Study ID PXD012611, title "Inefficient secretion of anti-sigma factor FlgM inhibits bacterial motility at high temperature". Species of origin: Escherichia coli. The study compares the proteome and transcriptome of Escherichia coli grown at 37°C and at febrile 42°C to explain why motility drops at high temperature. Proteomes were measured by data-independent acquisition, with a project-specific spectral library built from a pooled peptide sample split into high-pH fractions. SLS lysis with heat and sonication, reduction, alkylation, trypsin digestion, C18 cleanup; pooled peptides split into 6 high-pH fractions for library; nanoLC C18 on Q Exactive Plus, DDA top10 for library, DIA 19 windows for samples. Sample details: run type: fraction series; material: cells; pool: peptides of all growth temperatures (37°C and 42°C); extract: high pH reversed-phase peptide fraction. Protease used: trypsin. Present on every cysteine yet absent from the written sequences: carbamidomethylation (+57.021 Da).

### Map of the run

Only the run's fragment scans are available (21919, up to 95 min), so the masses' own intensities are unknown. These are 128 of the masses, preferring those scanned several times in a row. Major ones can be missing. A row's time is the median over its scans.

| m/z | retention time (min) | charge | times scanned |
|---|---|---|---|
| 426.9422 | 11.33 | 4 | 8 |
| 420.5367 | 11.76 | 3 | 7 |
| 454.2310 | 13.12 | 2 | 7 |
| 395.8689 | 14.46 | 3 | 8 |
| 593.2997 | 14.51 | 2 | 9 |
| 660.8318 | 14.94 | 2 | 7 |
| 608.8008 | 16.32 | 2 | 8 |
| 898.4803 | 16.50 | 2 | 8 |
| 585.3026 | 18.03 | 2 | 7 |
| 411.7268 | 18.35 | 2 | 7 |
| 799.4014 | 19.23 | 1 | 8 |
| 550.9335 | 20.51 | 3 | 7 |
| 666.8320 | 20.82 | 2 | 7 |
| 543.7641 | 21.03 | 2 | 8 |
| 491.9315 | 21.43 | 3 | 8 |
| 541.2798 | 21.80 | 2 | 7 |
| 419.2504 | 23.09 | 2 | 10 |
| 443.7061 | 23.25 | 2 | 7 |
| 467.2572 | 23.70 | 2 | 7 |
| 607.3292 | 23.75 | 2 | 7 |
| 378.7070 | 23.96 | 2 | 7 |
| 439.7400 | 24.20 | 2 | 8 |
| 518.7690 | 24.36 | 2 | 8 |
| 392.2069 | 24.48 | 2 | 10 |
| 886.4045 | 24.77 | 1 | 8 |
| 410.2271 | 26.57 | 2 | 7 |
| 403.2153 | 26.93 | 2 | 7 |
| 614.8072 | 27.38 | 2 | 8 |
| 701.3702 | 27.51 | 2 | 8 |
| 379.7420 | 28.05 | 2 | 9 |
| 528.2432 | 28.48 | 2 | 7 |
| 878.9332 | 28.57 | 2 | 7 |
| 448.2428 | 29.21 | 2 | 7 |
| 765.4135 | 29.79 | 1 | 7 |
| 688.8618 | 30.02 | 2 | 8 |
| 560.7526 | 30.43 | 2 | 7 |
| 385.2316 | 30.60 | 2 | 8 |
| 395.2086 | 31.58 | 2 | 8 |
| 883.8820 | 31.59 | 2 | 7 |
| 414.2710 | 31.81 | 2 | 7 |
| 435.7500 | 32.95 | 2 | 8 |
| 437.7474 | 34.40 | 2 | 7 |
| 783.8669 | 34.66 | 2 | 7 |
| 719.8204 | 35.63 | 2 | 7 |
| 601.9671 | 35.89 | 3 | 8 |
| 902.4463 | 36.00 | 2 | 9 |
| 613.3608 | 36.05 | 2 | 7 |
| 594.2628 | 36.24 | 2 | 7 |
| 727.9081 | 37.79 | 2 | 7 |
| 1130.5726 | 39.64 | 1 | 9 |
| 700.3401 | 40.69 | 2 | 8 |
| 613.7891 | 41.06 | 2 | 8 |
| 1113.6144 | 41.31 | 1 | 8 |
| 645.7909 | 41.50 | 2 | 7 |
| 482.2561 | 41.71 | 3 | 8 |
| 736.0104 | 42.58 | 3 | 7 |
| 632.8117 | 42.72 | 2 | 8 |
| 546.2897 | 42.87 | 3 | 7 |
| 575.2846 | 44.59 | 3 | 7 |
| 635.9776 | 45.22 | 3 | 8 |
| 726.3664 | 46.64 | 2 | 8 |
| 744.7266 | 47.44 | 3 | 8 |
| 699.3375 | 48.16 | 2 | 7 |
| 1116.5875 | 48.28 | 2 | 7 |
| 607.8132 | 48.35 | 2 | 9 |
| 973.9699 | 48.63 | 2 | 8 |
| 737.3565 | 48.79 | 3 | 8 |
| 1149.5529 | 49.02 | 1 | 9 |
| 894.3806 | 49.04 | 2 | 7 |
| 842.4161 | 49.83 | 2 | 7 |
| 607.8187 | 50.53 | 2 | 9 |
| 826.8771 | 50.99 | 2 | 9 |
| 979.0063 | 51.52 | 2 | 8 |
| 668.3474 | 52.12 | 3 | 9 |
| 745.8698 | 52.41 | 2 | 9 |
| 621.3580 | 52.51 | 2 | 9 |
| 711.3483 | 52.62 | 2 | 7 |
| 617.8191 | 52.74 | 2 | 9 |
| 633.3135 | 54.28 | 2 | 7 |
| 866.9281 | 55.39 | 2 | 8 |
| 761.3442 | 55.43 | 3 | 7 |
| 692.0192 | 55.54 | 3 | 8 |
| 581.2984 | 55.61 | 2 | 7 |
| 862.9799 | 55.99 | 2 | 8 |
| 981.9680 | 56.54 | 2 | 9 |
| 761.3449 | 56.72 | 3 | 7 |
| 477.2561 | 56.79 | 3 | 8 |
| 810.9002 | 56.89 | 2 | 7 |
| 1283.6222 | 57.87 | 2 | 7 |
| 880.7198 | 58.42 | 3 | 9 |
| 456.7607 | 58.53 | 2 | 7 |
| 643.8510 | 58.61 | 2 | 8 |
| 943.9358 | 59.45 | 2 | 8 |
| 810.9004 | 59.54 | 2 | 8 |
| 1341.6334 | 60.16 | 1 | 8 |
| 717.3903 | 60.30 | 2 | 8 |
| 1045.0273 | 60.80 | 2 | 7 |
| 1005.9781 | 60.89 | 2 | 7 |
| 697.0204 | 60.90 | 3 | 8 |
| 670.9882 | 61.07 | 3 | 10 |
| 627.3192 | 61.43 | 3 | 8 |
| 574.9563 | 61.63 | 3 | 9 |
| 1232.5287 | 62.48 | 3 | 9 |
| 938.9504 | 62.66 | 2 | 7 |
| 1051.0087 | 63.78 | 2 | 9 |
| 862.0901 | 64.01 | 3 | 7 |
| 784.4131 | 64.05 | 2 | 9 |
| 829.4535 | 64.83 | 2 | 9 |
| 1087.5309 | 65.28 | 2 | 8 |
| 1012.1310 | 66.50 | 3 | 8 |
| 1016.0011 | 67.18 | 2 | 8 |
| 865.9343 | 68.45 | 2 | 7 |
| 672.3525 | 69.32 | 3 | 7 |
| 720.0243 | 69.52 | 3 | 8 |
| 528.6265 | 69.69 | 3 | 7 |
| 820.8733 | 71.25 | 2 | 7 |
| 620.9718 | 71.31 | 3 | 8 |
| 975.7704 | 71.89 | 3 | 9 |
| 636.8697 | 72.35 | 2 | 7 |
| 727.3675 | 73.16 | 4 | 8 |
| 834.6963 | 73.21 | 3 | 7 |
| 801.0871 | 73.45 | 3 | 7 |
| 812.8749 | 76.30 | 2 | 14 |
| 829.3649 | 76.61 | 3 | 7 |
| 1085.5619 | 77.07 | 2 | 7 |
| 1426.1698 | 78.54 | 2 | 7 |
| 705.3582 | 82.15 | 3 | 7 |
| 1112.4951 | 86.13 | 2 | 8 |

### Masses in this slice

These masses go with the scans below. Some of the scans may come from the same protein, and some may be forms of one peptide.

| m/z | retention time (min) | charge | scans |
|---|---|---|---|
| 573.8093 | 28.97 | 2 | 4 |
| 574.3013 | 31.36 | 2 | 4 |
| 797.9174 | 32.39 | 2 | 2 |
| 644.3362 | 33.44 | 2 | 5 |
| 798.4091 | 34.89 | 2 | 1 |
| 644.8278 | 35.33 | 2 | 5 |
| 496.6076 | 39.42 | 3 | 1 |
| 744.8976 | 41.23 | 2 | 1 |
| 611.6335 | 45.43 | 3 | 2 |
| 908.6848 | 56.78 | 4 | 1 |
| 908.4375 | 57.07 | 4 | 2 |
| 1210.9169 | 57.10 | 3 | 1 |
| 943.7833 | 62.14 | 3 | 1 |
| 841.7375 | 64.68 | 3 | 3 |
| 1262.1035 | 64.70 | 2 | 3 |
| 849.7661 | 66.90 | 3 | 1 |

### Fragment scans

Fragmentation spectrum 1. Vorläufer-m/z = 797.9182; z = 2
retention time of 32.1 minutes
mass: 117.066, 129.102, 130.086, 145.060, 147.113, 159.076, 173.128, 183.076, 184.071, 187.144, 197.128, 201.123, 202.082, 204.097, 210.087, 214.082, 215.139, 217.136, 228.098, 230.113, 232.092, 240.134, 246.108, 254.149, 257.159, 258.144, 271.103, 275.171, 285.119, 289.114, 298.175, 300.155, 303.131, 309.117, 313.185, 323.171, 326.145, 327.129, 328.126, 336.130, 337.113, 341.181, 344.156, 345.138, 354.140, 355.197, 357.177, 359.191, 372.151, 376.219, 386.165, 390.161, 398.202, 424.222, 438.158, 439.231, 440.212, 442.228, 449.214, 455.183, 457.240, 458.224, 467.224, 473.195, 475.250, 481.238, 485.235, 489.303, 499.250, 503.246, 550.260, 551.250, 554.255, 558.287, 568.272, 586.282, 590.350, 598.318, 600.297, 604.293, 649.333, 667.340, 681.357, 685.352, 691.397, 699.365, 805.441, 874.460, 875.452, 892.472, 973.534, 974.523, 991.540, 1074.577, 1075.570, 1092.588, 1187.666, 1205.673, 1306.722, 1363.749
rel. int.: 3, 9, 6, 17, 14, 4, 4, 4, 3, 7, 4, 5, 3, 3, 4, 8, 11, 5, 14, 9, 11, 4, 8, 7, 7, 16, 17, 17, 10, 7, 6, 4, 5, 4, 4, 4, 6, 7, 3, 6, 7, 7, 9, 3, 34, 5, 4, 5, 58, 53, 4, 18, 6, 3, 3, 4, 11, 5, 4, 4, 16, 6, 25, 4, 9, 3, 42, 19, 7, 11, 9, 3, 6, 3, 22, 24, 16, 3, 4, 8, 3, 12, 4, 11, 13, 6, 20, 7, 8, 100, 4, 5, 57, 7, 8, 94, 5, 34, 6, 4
Sequence: SGSGTLTVSNTTLTQK
Reliability: confident
Protein: Antigen 43 (flu, P39180)
Peak annotations: 147.113 y1; 275.171 y2; 376.219 y3; 489.303 y4; 590.350 y5; 691.397 y6; 805.441 y7; 892.472 y8; 991.540 y9; 1092.588 y10; 1205.673 y11; 1306.722 y12; 1363.749 y13; 145.060 b2; 232.092 b3; 289.114 b4; 390.161 b5; 503.246 b6; 604.293 b7; 129.102 y1-18; 130.086 y1-17; 257.159 y2-18; 258.144 y2-17; 359.191 y3-17; 874.460 y8-18; 875.452 y8-17; 973.534 y9-18; 1074.577 y10-18; 1075.570 y10-17; 1187.666 y11-18; 214.082 b3-18; 271.103 b4-18; 372.151 b5-18; 485.235 b6-18; 586.282 b7-18; 685.352 b8-18; 117.066 a2; 204.097 a3; 475.250 a6; 159.076 GT internal; 173.128 TV-28 internal; 184.071 SN-18 internal; 187.144 TL-28 internal; 197.128 TL-18 internal; 201.123 TV internal; 202.082 SN internal; 215.139 TL internal; 228.098 SGT-18 internal; 230.113 TQ internal; 246.108 SGT internal; 285.119 SNT-18 internal; 303.131 SNT internal

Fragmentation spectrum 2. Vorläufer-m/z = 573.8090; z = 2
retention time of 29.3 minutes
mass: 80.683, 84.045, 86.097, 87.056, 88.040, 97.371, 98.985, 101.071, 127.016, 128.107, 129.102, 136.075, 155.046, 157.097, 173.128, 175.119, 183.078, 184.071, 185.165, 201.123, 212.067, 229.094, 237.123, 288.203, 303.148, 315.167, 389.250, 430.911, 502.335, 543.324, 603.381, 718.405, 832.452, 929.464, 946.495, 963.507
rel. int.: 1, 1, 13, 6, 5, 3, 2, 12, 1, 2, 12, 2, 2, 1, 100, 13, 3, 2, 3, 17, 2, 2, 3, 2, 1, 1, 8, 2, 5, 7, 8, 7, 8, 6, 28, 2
Sequence: TVNNDTLTIR
Reliability: confident
Protein: Antigen 43 (flu, P39180)
Peak annotations: 175.119 y1; 288.203 y2; 389.250 y3; 502.335 y4; 603.381 y5; 718.405 y6; 832.452 y7; 946.495 y8; 201.123 b2; 315.167 b3; 929.464 y8-17; 173.128 a2; 229.094 NN internal; 86.097 immonium L/I; 87.056 immonium N; 88.040 immonium D

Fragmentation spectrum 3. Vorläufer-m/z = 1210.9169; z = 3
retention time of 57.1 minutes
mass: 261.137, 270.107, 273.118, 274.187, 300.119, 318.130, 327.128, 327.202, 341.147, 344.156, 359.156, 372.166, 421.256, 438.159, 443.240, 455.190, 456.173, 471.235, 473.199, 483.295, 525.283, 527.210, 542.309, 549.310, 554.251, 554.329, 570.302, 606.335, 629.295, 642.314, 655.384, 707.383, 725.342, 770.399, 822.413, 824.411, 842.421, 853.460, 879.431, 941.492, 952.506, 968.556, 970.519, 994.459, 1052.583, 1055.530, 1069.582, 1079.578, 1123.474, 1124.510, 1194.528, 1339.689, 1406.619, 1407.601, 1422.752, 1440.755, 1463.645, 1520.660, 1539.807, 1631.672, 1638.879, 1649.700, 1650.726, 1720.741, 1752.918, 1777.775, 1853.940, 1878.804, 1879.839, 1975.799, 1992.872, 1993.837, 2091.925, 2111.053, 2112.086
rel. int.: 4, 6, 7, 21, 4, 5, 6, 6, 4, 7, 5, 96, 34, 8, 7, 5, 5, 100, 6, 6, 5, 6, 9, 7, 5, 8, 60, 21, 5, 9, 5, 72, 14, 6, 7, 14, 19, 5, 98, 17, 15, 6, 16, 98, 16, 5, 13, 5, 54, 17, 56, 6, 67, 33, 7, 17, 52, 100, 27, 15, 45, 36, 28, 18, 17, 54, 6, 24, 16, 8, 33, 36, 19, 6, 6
Sequence: GWQVVKPGTVATDTVVNTGAEGGPDAEN[Deamidated]GDTGQFVR
Reliability: confident
Protein: Antigen 43 (flu, P39180)
Peak annotations: 274.187 y2; 421.256 y3; 549.310 y4; 606.335 y5; 707.383 y6; 822.413 y7; 879.431 y8; 994.459 y9; 1194.528 y11; 1406.619 y13; 1463.645 y14; 1520.660 y15; 1649.700 y16; 1720.741 y17; 1777.775 y18; 1878.804 y19; 1992.872 y20; 2091.925 y21; 372.166 b3; 471.235 b4; 570.302 b5; 1052.583 b10; 1339.689 b13; 1440.755 b14; 1539.807 b15; 770.399 b15(2+); 1638.879 b16; 1752.918 b17; 2111.053 b21; 1631.672 y16-18; 1975.799 y20-17; 1422.752 b14-18; 443.240 a4; 542.309 a5; 270.107 GPD internal; 273.118 NTG internal; 300.119 TDT-18 internal; 318.130 TDT internal; 327.128 GGPD internal; 327.202 QVV internal; 341.147 EGGP internal; 344.156 NTGA internal; 359.156 TGAE internal

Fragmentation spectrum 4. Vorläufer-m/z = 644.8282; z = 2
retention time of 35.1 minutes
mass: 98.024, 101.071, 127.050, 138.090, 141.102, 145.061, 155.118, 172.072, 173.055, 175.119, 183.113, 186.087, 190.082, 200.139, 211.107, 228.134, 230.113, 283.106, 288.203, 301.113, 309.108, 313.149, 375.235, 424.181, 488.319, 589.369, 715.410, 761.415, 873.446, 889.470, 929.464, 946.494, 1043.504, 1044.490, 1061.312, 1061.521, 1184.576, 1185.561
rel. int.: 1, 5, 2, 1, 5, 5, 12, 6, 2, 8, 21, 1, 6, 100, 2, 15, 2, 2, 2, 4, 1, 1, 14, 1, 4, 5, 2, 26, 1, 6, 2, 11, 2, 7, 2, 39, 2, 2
Sequence: NLN[Deamidated]GQN[Deamidated]GTISLR
Reliability: confident
Protein: Antigen 43 (flu, P39180)
Peak annotations: 175.119 y1; 288.203 y2; 375.235 y3; 488.319 y4; 589.369 y5; 761.415 y7; 889.470 y8; 946.494 y9; 1061.521 y10; 228.134 b2; 929.464 y9-17; 1043.504 y10-18; 1044.490 y10-17; 211.107 b2-17; 200.139 a2; 145.061 N[Deamidated]G-28 internal; 173.055 N[Deamidated]G internal; 186.087 GQ internal; 301.113 N[Deamidated]GQ internal; 101.071 immonium Q

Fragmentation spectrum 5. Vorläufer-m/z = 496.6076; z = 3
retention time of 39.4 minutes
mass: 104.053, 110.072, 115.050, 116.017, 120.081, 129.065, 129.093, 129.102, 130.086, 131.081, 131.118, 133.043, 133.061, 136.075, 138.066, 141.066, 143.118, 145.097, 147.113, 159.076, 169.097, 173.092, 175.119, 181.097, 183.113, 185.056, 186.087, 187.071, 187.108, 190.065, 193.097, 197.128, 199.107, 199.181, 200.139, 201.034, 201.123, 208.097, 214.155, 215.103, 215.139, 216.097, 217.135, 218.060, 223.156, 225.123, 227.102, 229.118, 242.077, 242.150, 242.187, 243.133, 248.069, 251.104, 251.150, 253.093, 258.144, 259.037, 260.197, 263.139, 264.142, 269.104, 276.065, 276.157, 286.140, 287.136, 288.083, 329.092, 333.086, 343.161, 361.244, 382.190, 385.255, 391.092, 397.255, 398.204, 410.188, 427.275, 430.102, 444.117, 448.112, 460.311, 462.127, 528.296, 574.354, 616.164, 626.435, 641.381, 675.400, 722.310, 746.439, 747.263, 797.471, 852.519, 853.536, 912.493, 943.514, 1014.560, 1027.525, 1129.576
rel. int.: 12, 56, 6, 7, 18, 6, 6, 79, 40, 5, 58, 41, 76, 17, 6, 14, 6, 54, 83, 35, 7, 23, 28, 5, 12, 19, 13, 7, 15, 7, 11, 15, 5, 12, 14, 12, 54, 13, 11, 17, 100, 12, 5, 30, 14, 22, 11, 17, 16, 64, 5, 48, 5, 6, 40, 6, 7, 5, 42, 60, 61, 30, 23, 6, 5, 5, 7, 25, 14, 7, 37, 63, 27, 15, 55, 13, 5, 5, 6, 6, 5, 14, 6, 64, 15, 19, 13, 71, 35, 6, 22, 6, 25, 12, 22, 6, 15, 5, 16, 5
Sequence: LQVDAGGTATNVTLK
Reliability: confident
Protein: Antigen 43 (flu, P39180)
Peak annotations: 147.113 y1; 260.197 y2; 361.244 y3; 460.311 y4; 574.354 y5; 675.400 y6; 746.439 y7; 242.150 b2; 129.102 y1-18; 130.086 y1-17; 242.187 y2-18; 943.514 y10-18; 1014.560 y11-18; 1129.576 y12-18; 225.123 b2-17; 214.155 a2
Further peaks fit a co-eluting peptide: IEGCDDGVIMHLK (3+), giving 243.133 b2; 397.255 y3; 528.296 y4; 641.381 y5; 747.263 b7; 797.471 y7; 912.493 y8; 1027.525 y9

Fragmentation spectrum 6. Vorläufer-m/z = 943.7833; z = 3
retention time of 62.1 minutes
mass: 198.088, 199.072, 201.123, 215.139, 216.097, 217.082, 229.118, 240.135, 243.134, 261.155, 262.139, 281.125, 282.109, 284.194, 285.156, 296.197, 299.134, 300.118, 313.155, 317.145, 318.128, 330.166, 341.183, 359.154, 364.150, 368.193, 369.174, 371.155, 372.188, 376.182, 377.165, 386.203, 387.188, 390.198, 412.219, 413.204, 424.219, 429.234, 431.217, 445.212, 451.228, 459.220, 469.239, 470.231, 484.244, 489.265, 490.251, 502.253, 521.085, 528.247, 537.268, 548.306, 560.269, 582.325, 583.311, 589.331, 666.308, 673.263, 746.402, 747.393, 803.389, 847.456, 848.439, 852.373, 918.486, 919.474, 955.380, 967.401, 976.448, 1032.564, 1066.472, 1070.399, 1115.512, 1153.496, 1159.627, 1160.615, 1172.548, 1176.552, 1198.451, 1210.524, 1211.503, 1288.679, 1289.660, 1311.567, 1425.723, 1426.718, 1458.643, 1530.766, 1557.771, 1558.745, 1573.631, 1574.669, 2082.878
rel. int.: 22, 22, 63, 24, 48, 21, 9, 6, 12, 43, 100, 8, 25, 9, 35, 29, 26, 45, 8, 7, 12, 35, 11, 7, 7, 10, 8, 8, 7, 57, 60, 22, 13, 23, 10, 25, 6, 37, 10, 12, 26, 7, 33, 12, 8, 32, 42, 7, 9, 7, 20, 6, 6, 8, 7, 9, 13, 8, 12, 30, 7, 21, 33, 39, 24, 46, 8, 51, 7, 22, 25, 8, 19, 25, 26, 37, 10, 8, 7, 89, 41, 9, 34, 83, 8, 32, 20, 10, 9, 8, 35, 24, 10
Sequence: AVNTTLN[Deamidated]GGEQWMHEGAIATGTVIN[Deamidated]DK
Reliability: probable
Protein: Antigen 43 (flu, P39180)
Peak annotations: 262.139 y2; 377.165 y3; 490.251 y4; 747.393 y7; 848.439 y8; 919.474 y9; 1032.564 y10; 1160.615 y12; 1289.660 y13; 1426.718 y14; 1557.771 y15; 1115.512 y21(2+); 285.156 b3; 386.203 b4; 359.154 y3-18; 451.228 y9-18(2+); 368.193 b4-18; 369.174 b4-17; 469.239 b5-18; 470.231 b5-17; 582.325 b6-18; 583.311 b6-17; 299.134 NTT-18 internal; 317.145 NTT internal; 330.166 TLN[Deamidated] internal; 387.188 TLN[Deamidated]G internal; 429.234 TVIN[Deamidated] internal; 431.217 TTLN[Deamidated] internal

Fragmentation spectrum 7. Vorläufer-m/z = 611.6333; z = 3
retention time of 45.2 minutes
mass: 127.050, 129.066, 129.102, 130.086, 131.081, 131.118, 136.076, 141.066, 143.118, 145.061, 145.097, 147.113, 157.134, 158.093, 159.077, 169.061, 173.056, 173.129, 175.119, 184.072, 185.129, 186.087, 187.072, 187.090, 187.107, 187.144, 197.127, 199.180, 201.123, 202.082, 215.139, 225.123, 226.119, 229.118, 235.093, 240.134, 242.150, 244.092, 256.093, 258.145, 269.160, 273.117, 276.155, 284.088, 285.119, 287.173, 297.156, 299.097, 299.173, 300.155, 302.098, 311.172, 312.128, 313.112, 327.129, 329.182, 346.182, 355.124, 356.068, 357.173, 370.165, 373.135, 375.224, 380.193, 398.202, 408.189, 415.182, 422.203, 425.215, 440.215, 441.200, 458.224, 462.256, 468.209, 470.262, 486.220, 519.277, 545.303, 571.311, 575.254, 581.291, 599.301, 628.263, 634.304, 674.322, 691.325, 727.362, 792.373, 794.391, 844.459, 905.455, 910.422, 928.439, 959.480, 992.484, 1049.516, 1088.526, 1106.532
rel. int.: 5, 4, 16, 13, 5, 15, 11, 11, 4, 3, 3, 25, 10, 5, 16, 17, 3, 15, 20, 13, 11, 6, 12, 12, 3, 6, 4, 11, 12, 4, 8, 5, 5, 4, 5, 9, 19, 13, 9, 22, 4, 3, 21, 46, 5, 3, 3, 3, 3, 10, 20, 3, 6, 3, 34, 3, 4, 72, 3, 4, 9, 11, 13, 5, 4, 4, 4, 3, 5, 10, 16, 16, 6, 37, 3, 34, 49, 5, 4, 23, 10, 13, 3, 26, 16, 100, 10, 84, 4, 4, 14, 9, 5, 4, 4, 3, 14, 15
Sequence: EGDALLQGGSLTGN[Deamidated]GSVEK
Reliability: confident
Protein: Antigen 43 (flu, P39180)
Peak annotations: 147.113 y1; 276.155 y2; 375.224 y3; 462.256 y4; 519.277 y5; 634.304 y6; 691.325 y7; 792.373 y8; 905.455 y9; 992.484 y10; 1049.516 y11; 1106.532 y12; 187.072 b2; 302.098 b3; 373.135 b4; 486.220 b5; 599.301 b6; 727.362 b7; 928.439 b10; 129.102 y1-18; 130.086 y1-17; 258.145 y2-18; 1088.526 y12-18; 169.061 b2-18; 284.088 b3-18; 355.124 b4-18; 468.209 b5-18; 581.291 b6-18; 910.422 b10-18; 159.077 a2; 458.224 a5; 571.311 a6; 127.050 GS-18 internal; 145.061 GS internal; 157.134 AL-28 internal; 158.093 QG-28 internal; 173.056 GD internal; 173.129 SL-28 internal; 184.072 GGS-18 internal; 185.129 AL internal; 186.087 QG internal; 187.107 SV internal; 187.144 LT-28 internal; 197.127 LT-18 internal; 201.123 SL internal; 202.082 GGS internal; 215.139 LT internal; 229.118 VE internal; 242.150 LQ internal; 244.092 GDA internal; 299.173 LQG internal; 300.155 DAL internal

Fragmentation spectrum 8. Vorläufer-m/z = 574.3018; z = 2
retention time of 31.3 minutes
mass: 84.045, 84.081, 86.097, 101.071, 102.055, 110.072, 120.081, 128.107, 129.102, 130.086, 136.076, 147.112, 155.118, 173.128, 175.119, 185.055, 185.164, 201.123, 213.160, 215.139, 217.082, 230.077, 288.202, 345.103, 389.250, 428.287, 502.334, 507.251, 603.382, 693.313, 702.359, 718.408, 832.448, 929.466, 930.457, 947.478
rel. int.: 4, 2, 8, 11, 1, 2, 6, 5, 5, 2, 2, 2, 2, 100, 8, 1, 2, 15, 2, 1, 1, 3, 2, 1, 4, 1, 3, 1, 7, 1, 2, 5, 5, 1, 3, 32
Compared with scan 2, the neutral mass is about 0.99 Da heavier. The peaks in common include that scan's b2, y1, y2, y3, y4, y5, y6 and y7. Shifted by that mass: scan 2's y8 to 947.478.
Sequence: TVN[Deamidated]NDTLTIR
Reliability: confident
Protein: Antigen 43 (flu, P39180)
Peak annotations: 175.119 y1; 288.202 y2; 389.250 y3; 502.334 y4; 603.382 y5; 718.408 y6; 832.448 y7; 947.478 y8; 201.123 b2; 929.466 y8-18; 930.457 y8-17; 173.128 a2; 215.139 TL internal; 217.082 DT internal; 230.077 N[Deamidated]N internal; 345.103 N[Deamidated]ND internal; 86.097 immonium L/I

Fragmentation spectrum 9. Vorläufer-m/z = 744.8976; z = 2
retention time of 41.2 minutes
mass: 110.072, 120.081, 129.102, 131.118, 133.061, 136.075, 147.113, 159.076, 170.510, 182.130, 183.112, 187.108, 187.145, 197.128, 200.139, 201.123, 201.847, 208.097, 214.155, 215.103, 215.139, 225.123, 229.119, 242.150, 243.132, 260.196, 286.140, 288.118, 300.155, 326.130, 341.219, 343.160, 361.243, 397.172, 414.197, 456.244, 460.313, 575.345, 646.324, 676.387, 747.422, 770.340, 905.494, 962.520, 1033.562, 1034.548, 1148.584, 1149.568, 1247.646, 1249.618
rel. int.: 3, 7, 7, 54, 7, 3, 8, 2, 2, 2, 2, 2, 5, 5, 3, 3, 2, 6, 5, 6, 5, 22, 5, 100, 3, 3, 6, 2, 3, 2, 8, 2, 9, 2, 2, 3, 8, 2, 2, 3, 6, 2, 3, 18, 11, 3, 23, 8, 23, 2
Relative to scan 5, the neutral mass is about 0.98 Da heavier. The peaks in common include scan 5's b2, y1, y2, y3 and y4. Moved by the same mass: that scan's y5 to 575.345, y6 to 676.387, y7 to 747.422.
Sequence: LQVDAGGTATN[Deamidated]VTLK
Reliability: confident
Protein: Antigen 43 (flu, P39180)
Peak annotations: 147.113 y1; 260.196 y2; 361.243 y3; 460.313 y4; 575.345 y5; 676.387 y6; 747.422 y7; 905.494 y9; 962.520 y10; 1033.562 y11; 1148.584 y12; 1247.646 y13; 242.150 b2; 341.219 b3; 456.244 b4; 129.102 y1-18; 225.123 b2-17; 214.155 a2; 159.076 GT internal; 183.112 VT-18 internal; 187.108 VD-28 internal; 187.145 TL-28 internal; 197.128 TL-18 internal; 201.123 VT internal; 215.103 VD internal; 215.139 TL internal; 286.140 VDA internal; 288.118 ATN[Deamidated] internal; 343.160 QVD internal; 414.197 QVDA internal

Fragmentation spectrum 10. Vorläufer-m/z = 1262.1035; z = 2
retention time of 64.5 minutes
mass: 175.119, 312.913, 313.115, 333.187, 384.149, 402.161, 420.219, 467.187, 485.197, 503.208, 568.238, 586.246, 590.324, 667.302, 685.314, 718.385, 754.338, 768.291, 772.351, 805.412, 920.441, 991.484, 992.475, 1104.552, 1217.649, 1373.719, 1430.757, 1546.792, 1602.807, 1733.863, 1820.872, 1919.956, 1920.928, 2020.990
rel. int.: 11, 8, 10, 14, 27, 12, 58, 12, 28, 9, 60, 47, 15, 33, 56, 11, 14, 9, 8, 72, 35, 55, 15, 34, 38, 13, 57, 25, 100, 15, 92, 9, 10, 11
Sequence: N[Deamidated]GGTATTVSMGN[Deamidated]GGVLLADSGAAVSGTR
Reliability: confident
Protein: Antigen 43 (flu, P39180)
Peak annotations: 175.119 y1; 333.187 y3; 420.219 y4; 590.324 y6; 718.385 y8; 805.412 y9; 920.441 y10; 991.484 y11; 1104.552 y12; 1217.649 y13; 1430.757 y16; 1602.807 y18; 1820.872 y20; 1919.956 y21; 2020.990 y22; 402.161 b5; 503.208 b6; 313.115 b4-18; 384.149 b5-18; 485.197 b6-18; 586.246 b7-18; 685.314 b8-18; 772.351 b9-18

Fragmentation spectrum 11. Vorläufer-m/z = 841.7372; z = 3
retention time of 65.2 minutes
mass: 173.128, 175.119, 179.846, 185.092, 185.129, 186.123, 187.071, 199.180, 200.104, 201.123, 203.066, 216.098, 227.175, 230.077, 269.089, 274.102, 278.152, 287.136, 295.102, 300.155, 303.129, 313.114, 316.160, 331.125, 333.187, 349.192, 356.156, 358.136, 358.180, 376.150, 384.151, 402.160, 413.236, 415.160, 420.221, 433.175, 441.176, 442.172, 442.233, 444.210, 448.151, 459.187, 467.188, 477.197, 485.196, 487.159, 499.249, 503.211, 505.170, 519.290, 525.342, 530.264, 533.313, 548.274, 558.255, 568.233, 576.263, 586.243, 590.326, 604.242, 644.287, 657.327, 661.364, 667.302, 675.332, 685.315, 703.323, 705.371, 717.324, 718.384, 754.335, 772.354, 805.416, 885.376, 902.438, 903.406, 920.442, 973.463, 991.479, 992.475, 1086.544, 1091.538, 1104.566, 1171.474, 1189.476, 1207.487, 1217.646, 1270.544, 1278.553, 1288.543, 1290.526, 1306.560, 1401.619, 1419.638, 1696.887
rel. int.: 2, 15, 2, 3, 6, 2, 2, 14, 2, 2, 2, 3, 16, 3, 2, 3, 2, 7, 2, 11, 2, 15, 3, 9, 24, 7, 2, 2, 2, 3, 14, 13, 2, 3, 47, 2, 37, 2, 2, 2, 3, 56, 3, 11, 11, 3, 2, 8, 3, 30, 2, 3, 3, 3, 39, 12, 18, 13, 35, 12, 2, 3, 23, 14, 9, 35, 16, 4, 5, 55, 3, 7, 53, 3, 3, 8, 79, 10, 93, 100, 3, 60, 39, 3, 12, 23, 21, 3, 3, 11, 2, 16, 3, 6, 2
Same neutral mass as scan 10, in a different charge state. Shared peaks include that scan's y4, y6, y8, y9, y10, y11, y12 and y13.
Sequence: N[Deamidated]GGTATTVSMGN[Deamidated]GGVLLADSGAAVSGTR
Reliability: confident
Protein: Antigen 43 (flu, P39180)
Peak annotations: 175.119 y1; 333.187 y3; 420.221 y4; 519.290 y5; 590.326 y6; 661.364 y7; 718.384 y8; 805.416 y9; 920.442 y10; 991.479 y11; 1104.566 y12; 1217.646 y13; 230.077 b3; 331.125 b4; 402.160 b5; 503.211 b6; 703.323 b8; 1207.487 b14; 1306.560 b15; 1419.638 b16; 316.160 y3-17; 902.438 y10-18; 903.406 y10-17; 973.463 y11-18; 1086.544 y12-18; 313.114 b4-18; 384.151 b5-18; 485.196 b6-18; 586.243 b7-18; 685.315 b8-18; 772.354 b9-18; 1189.476 b14-18; 1288.543 b15-18; 1401.619 b16-18; 303.129 a4; 675.332 a8; 173.128 TV-28 internal; 185.129 LA internal; 187.071 AD internal; 199.180 LL-28 internal; 200.104 GAA internal; 201.123 TV internal; 203.066 DS internal; 216.098 GGT internal; 227.175 LL internal; 274.102 ADS internal; 287.136 GGTA internal; 300.155 LAD internal; 413.236 LLAD internal; 992.475 y11 13C

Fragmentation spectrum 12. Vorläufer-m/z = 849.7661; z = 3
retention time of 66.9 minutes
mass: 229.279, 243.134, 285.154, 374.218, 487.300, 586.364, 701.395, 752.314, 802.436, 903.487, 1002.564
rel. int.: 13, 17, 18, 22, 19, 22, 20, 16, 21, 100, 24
Sequence: AVNLN[Deamidated]EGTLTLN[Deamidated]DSTVTTDVIAQR
Reliability: unlikely
Alternatives: AVNLN[Deamidated]EGTLTLNDSTVTTDVIAQR selected as M+1 [unlikely]; AVNLNEGTLTLN[Deamidated]DSTVTTDVIAQR selected as M+1 [unlikely]
Protein: Antigen 43 (flu, P39180), if the peptide is right
Peak annotations (best match): 374.218 y3; 487.300 y4; 586.364 y5; 701.395 y6; 802.436 y7; 903.487 y8; 1002.564 y9; 285.154 b3

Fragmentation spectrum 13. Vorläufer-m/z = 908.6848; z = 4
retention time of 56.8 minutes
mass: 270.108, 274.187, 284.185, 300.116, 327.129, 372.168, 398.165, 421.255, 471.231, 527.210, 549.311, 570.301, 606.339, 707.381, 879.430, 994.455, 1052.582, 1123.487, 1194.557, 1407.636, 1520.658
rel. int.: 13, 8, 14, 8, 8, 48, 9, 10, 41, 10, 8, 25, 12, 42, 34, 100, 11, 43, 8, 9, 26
Compared with scan 3, this peptide measures about 0.98 Da heavier. Shared peaks include scan 3's y2, y3, y4, y5, y6, y8, y9 and y15.
Sequence: GWQVVKPGTVATDTVVN[Deamidated]TGAEGGPDAEN[Deamidated]GDTGQFVR
Reliability: possible
Alternatives: GWQVVKPGTVATDTVVNTGAEGGPDAEN[Deamidated]GDTGQFVR selected as M+1 [unlikely]
Protein: Antigen 43 (flu, P39180), if the peptide is right
Peak annotations (best match): 274.187 y2; 421.255 y3; 549.311 y4; 606.339 y5; 707.381 y6; 879.430 y8; 994.455 y9; 1123.487 y10; 1194.557 y11; 1520.658 y15; 372.168 b3; 471.231 b4; 570.301 b5; 1052.582 b10; 270.108 GPD internal; 327.129 GGPD internal

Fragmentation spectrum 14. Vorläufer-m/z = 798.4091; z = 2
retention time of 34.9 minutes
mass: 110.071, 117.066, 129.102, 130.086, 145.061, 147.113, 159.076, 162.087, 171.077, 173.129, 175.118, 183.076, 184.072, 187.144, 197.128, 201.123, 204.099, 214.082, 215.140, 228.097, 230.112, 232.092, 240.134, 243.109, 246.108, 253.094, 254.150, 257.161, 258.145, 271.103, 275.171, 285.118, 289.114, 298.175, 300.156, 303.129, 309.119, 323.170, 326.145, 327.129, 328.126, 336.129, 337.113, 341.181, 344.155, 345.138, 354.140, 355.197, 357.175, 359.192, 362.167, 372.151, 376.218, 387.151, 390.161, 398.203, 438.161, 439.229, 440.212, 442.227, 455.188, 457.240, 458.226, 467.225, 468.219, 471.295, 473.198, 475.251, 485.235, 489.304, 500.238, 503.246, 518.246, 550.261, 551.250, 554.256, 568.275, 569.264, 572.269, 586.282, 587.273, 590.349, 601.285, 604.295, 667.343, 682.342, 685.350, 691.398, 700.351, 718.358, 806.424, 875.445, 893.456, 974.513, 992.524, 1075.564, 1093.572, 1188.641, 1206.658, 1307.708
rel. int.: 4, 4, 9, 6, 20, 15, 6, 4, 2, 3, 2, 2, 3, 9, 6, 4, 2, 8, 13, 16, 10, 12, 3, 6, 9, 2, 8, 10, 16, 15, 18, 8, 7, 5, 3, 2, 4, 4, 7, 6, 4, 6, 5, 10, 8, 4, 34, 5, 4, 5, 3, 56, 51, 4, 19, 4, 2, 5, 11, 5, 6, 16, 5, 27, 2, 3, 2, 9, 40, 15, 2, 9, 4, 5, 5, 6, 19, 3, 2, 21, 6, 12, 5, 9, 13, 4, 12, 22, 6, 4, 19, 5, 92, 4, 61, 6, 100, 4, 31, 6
Compared with scan 1, the neutral mass is about 0.98 Da heavier. Recurring here: scan 1's b6, b7, y1, y2, y3, y4, y5 and y6. Moved by the same mass: that scan's y7 to 806.424, y8 to 893.456, y9 to 992.524, y10 to 1093.572, y11 to 1206.658.
Sequence: SGSGTLTVSN[Deamidated]TTLTQK
Reliability: confident
Protein: Antigen 43 (flu, P39180)
Peak annotations: 147.113 y1; 275.171 y2; 376.218 y3; 489.304 y4; 590.349 y5; 691.398 y6; 806.424 y7; 893.456 y8; 992.524 y9; 1093.572 y10; 1206.658 y11; 1307.708 y12; 145.061 b2; 232.092 b3; 289.114 b4; 390.161 b5; 503.246 b6; 604.295 b7; 129.102 y1-18; 130.086 y1-17; 257.161 y2-18; 258.145 y2-17; 359.192 y3-17; 471.295 y4-18; 875.445 y8-18; 974.513 y9-18; 1075.564 y10-18; 1188.641 y11-18; 214.082 b3-18; 271.103 b4-18; 372.151 b5-18; 485.235 b6-18; 586.282 b7-18; 685.350 b8-18; 117.066 a2; 204.099 a3; 362.167 a5; 475.251 a6; 159.076 GT internal; 173.129 TV-28 internal; 187.144 TL-28 internal; 197.128 TL-18 internal; 201.123 TV internal; 215.140 TL internal; 228.097 SGT-18 internal; 230.112 TQ internal; 246.108 SGT internal; 303.129 GSGT internal

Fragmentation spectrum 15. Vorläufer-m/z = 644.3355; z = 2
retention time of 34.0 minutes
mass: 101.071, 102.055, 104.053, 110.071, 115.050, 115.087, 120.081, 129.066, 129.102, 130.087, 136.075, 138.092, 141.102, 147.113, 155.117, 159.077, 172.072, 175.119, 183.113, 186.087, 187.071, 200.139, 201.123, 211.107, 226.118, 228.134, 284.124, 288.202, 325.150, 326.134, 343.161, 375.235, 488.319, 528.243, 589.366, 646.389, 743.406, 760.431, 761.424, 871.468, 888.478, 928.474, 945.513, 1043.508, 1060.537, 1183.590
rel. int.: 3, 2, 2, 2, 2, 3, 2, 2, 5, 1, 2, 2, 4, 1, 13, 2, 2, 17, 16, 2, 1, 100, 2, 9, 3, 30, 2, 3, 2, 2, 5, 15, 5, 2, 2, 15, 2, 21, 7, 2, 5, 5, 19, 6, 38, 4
Against scan 4, this peptide measures about 0.99 Da lighter. Shared peaks include that scan's b2, y1, y2, y3, y4 and y5. Moved by the same mass: scan 4's y7 to 760.431, y9 to 945.513, y10 to 1060.537.
Sequence: NLN[Deamidated]GQNGTISLR
Reliability: confident
Protein: Antigen 43 (flu, P39180)
Peak annotations: 175.119 y1; 288.202 y2; 375.235 y3; 488.319 y4; 589.366 y5; 646.389 y6; 760.431 y7; 945.513 y9; 1060.537 y10; 228.134 b2; 343.161 b3; 528.243 b5; 743.406 y7-17; 871.468 y8-17; 1043.508 y10-17; 211.107 b2-17; 325.150 b3-18; 326.134 b3-17; 200.139 a2; 159.077 GT internal; 172.072 NG internal; 183.113 IS-18 internal; 186.087 GQ internal; 201.123 IS internal; 101.071 immonium Q

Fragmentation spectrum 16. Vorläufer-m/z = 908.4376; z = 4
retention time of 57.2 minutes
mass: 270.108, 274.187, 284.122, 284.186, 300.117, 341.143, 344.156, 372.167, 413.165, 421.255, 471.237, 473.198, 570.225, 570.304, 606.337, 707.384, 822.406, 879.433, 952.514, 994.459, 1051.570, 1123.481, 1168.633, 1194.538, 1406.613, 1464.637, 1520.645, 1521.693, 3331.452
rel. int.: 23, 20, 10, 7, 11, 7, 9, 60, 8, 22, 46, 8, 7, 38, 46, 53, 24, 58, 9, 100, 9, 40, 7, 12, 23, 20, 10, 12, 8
Same neutral mass as scan 3, in a different charge state and at about the same time. The peaks in common include that scan's y5, y6, y7, y8, y9, y11, y13 and y15.
Sequence: GWQVVKPGTVATDTVVNTGAEGGPDAEN[Deamidated]GDTGQFVR
Reliability: probable
Protein: Antigen 43 (flu, P39180)
Peak annotations: 274.187 y2; 421.255 y3; 606.337 y5; 707.384 y6; 822.406 y7; 879.433 y8; 994.459 y9; 1194.538 y11; 1406.613 y13; 1520.645 y15; 372.167 b3; 471.237 b4; 570.304 b5; 270.108 GPD internal; 284.122 PDA internal; 341.143 EGGP internal; 344.156 NTGA internal; 413.165 PDAE internal

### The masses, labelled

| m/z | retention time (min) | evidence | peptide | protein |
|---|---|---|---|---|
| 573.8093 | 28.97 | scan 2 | TVNNDTLTIR | flu |
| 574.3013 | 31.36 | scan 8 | TVN[Deamidated]NDTLTIR | flu |
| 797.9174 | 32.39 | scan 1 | SGSGTLTVSNTTLTQK | flu |
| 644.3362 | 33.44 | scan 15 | NLN[Deamidated]GQNGTISLR | flu |
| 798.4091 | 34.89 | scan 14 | SGSGTLTVSN[Deamidated]TTLTQK | flu |
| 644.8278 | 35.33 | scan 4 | NLN[Deamidated]GQN[Deamidated]GTISLR | flu |
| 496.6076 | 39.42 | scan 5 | LQVDAGGTATNVTLK | flu |
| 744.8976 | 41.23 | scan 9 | LQVDAGGTATN[Deamidated]VTLK | flu |
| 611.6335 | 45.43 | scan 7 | EGDALLQGGSLTGN[Deamidated]GSVEK | flu |
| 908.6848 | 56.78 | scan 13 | GWQVVKPGTVATDTVVN[Deamidated]TGAEGGPDAEN[Deamidated]GDTGQFVR (uncertain) | flu, if the peptide is right |
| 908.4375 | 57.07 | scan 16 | GWQVVKPGTVATDTVVNTGAEGGPDAEN[Deamidated]GDTGQFVR | flu |
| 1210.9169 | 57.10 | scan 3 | GWQVVKPGTVATDTVVNTGAEGGPDAEN[Deamidated]GDTGQFVR | flu |
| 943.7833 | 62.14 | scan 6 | AVNTTLN[Deamidated]GGEQWMHEGAIATGTVIN[Deamidated]DK | flu |
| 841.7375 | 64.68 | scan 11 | N[Deamidated]GGTATTVSMGN[Deamidated]GGVLLADSGAAVSGTR | flu |
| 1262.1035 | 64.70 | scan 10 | N[Deamidated]GGTATTVSMGN[Deamidated]GGVLLADSGAAVSGTR | flu |
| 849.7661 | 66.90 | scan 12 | AVNLN[Deamidated]EGTLTLN[Deamidated]DSTVTTDVIAQR (only a guess) | flu, if the peptide is right |

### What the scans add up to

- Scans 1, 2, 3, 4, 5, 6, 7, 8, 9, 10, 11, 14, 15 and 16: 8 peptides of Antigen 43 (flu, P39180). These scans cover residues 146-208, 295-309, 372-399, 466-510 and 603-614 of its 1039 residues. Scans 12 and 13 may belong here too.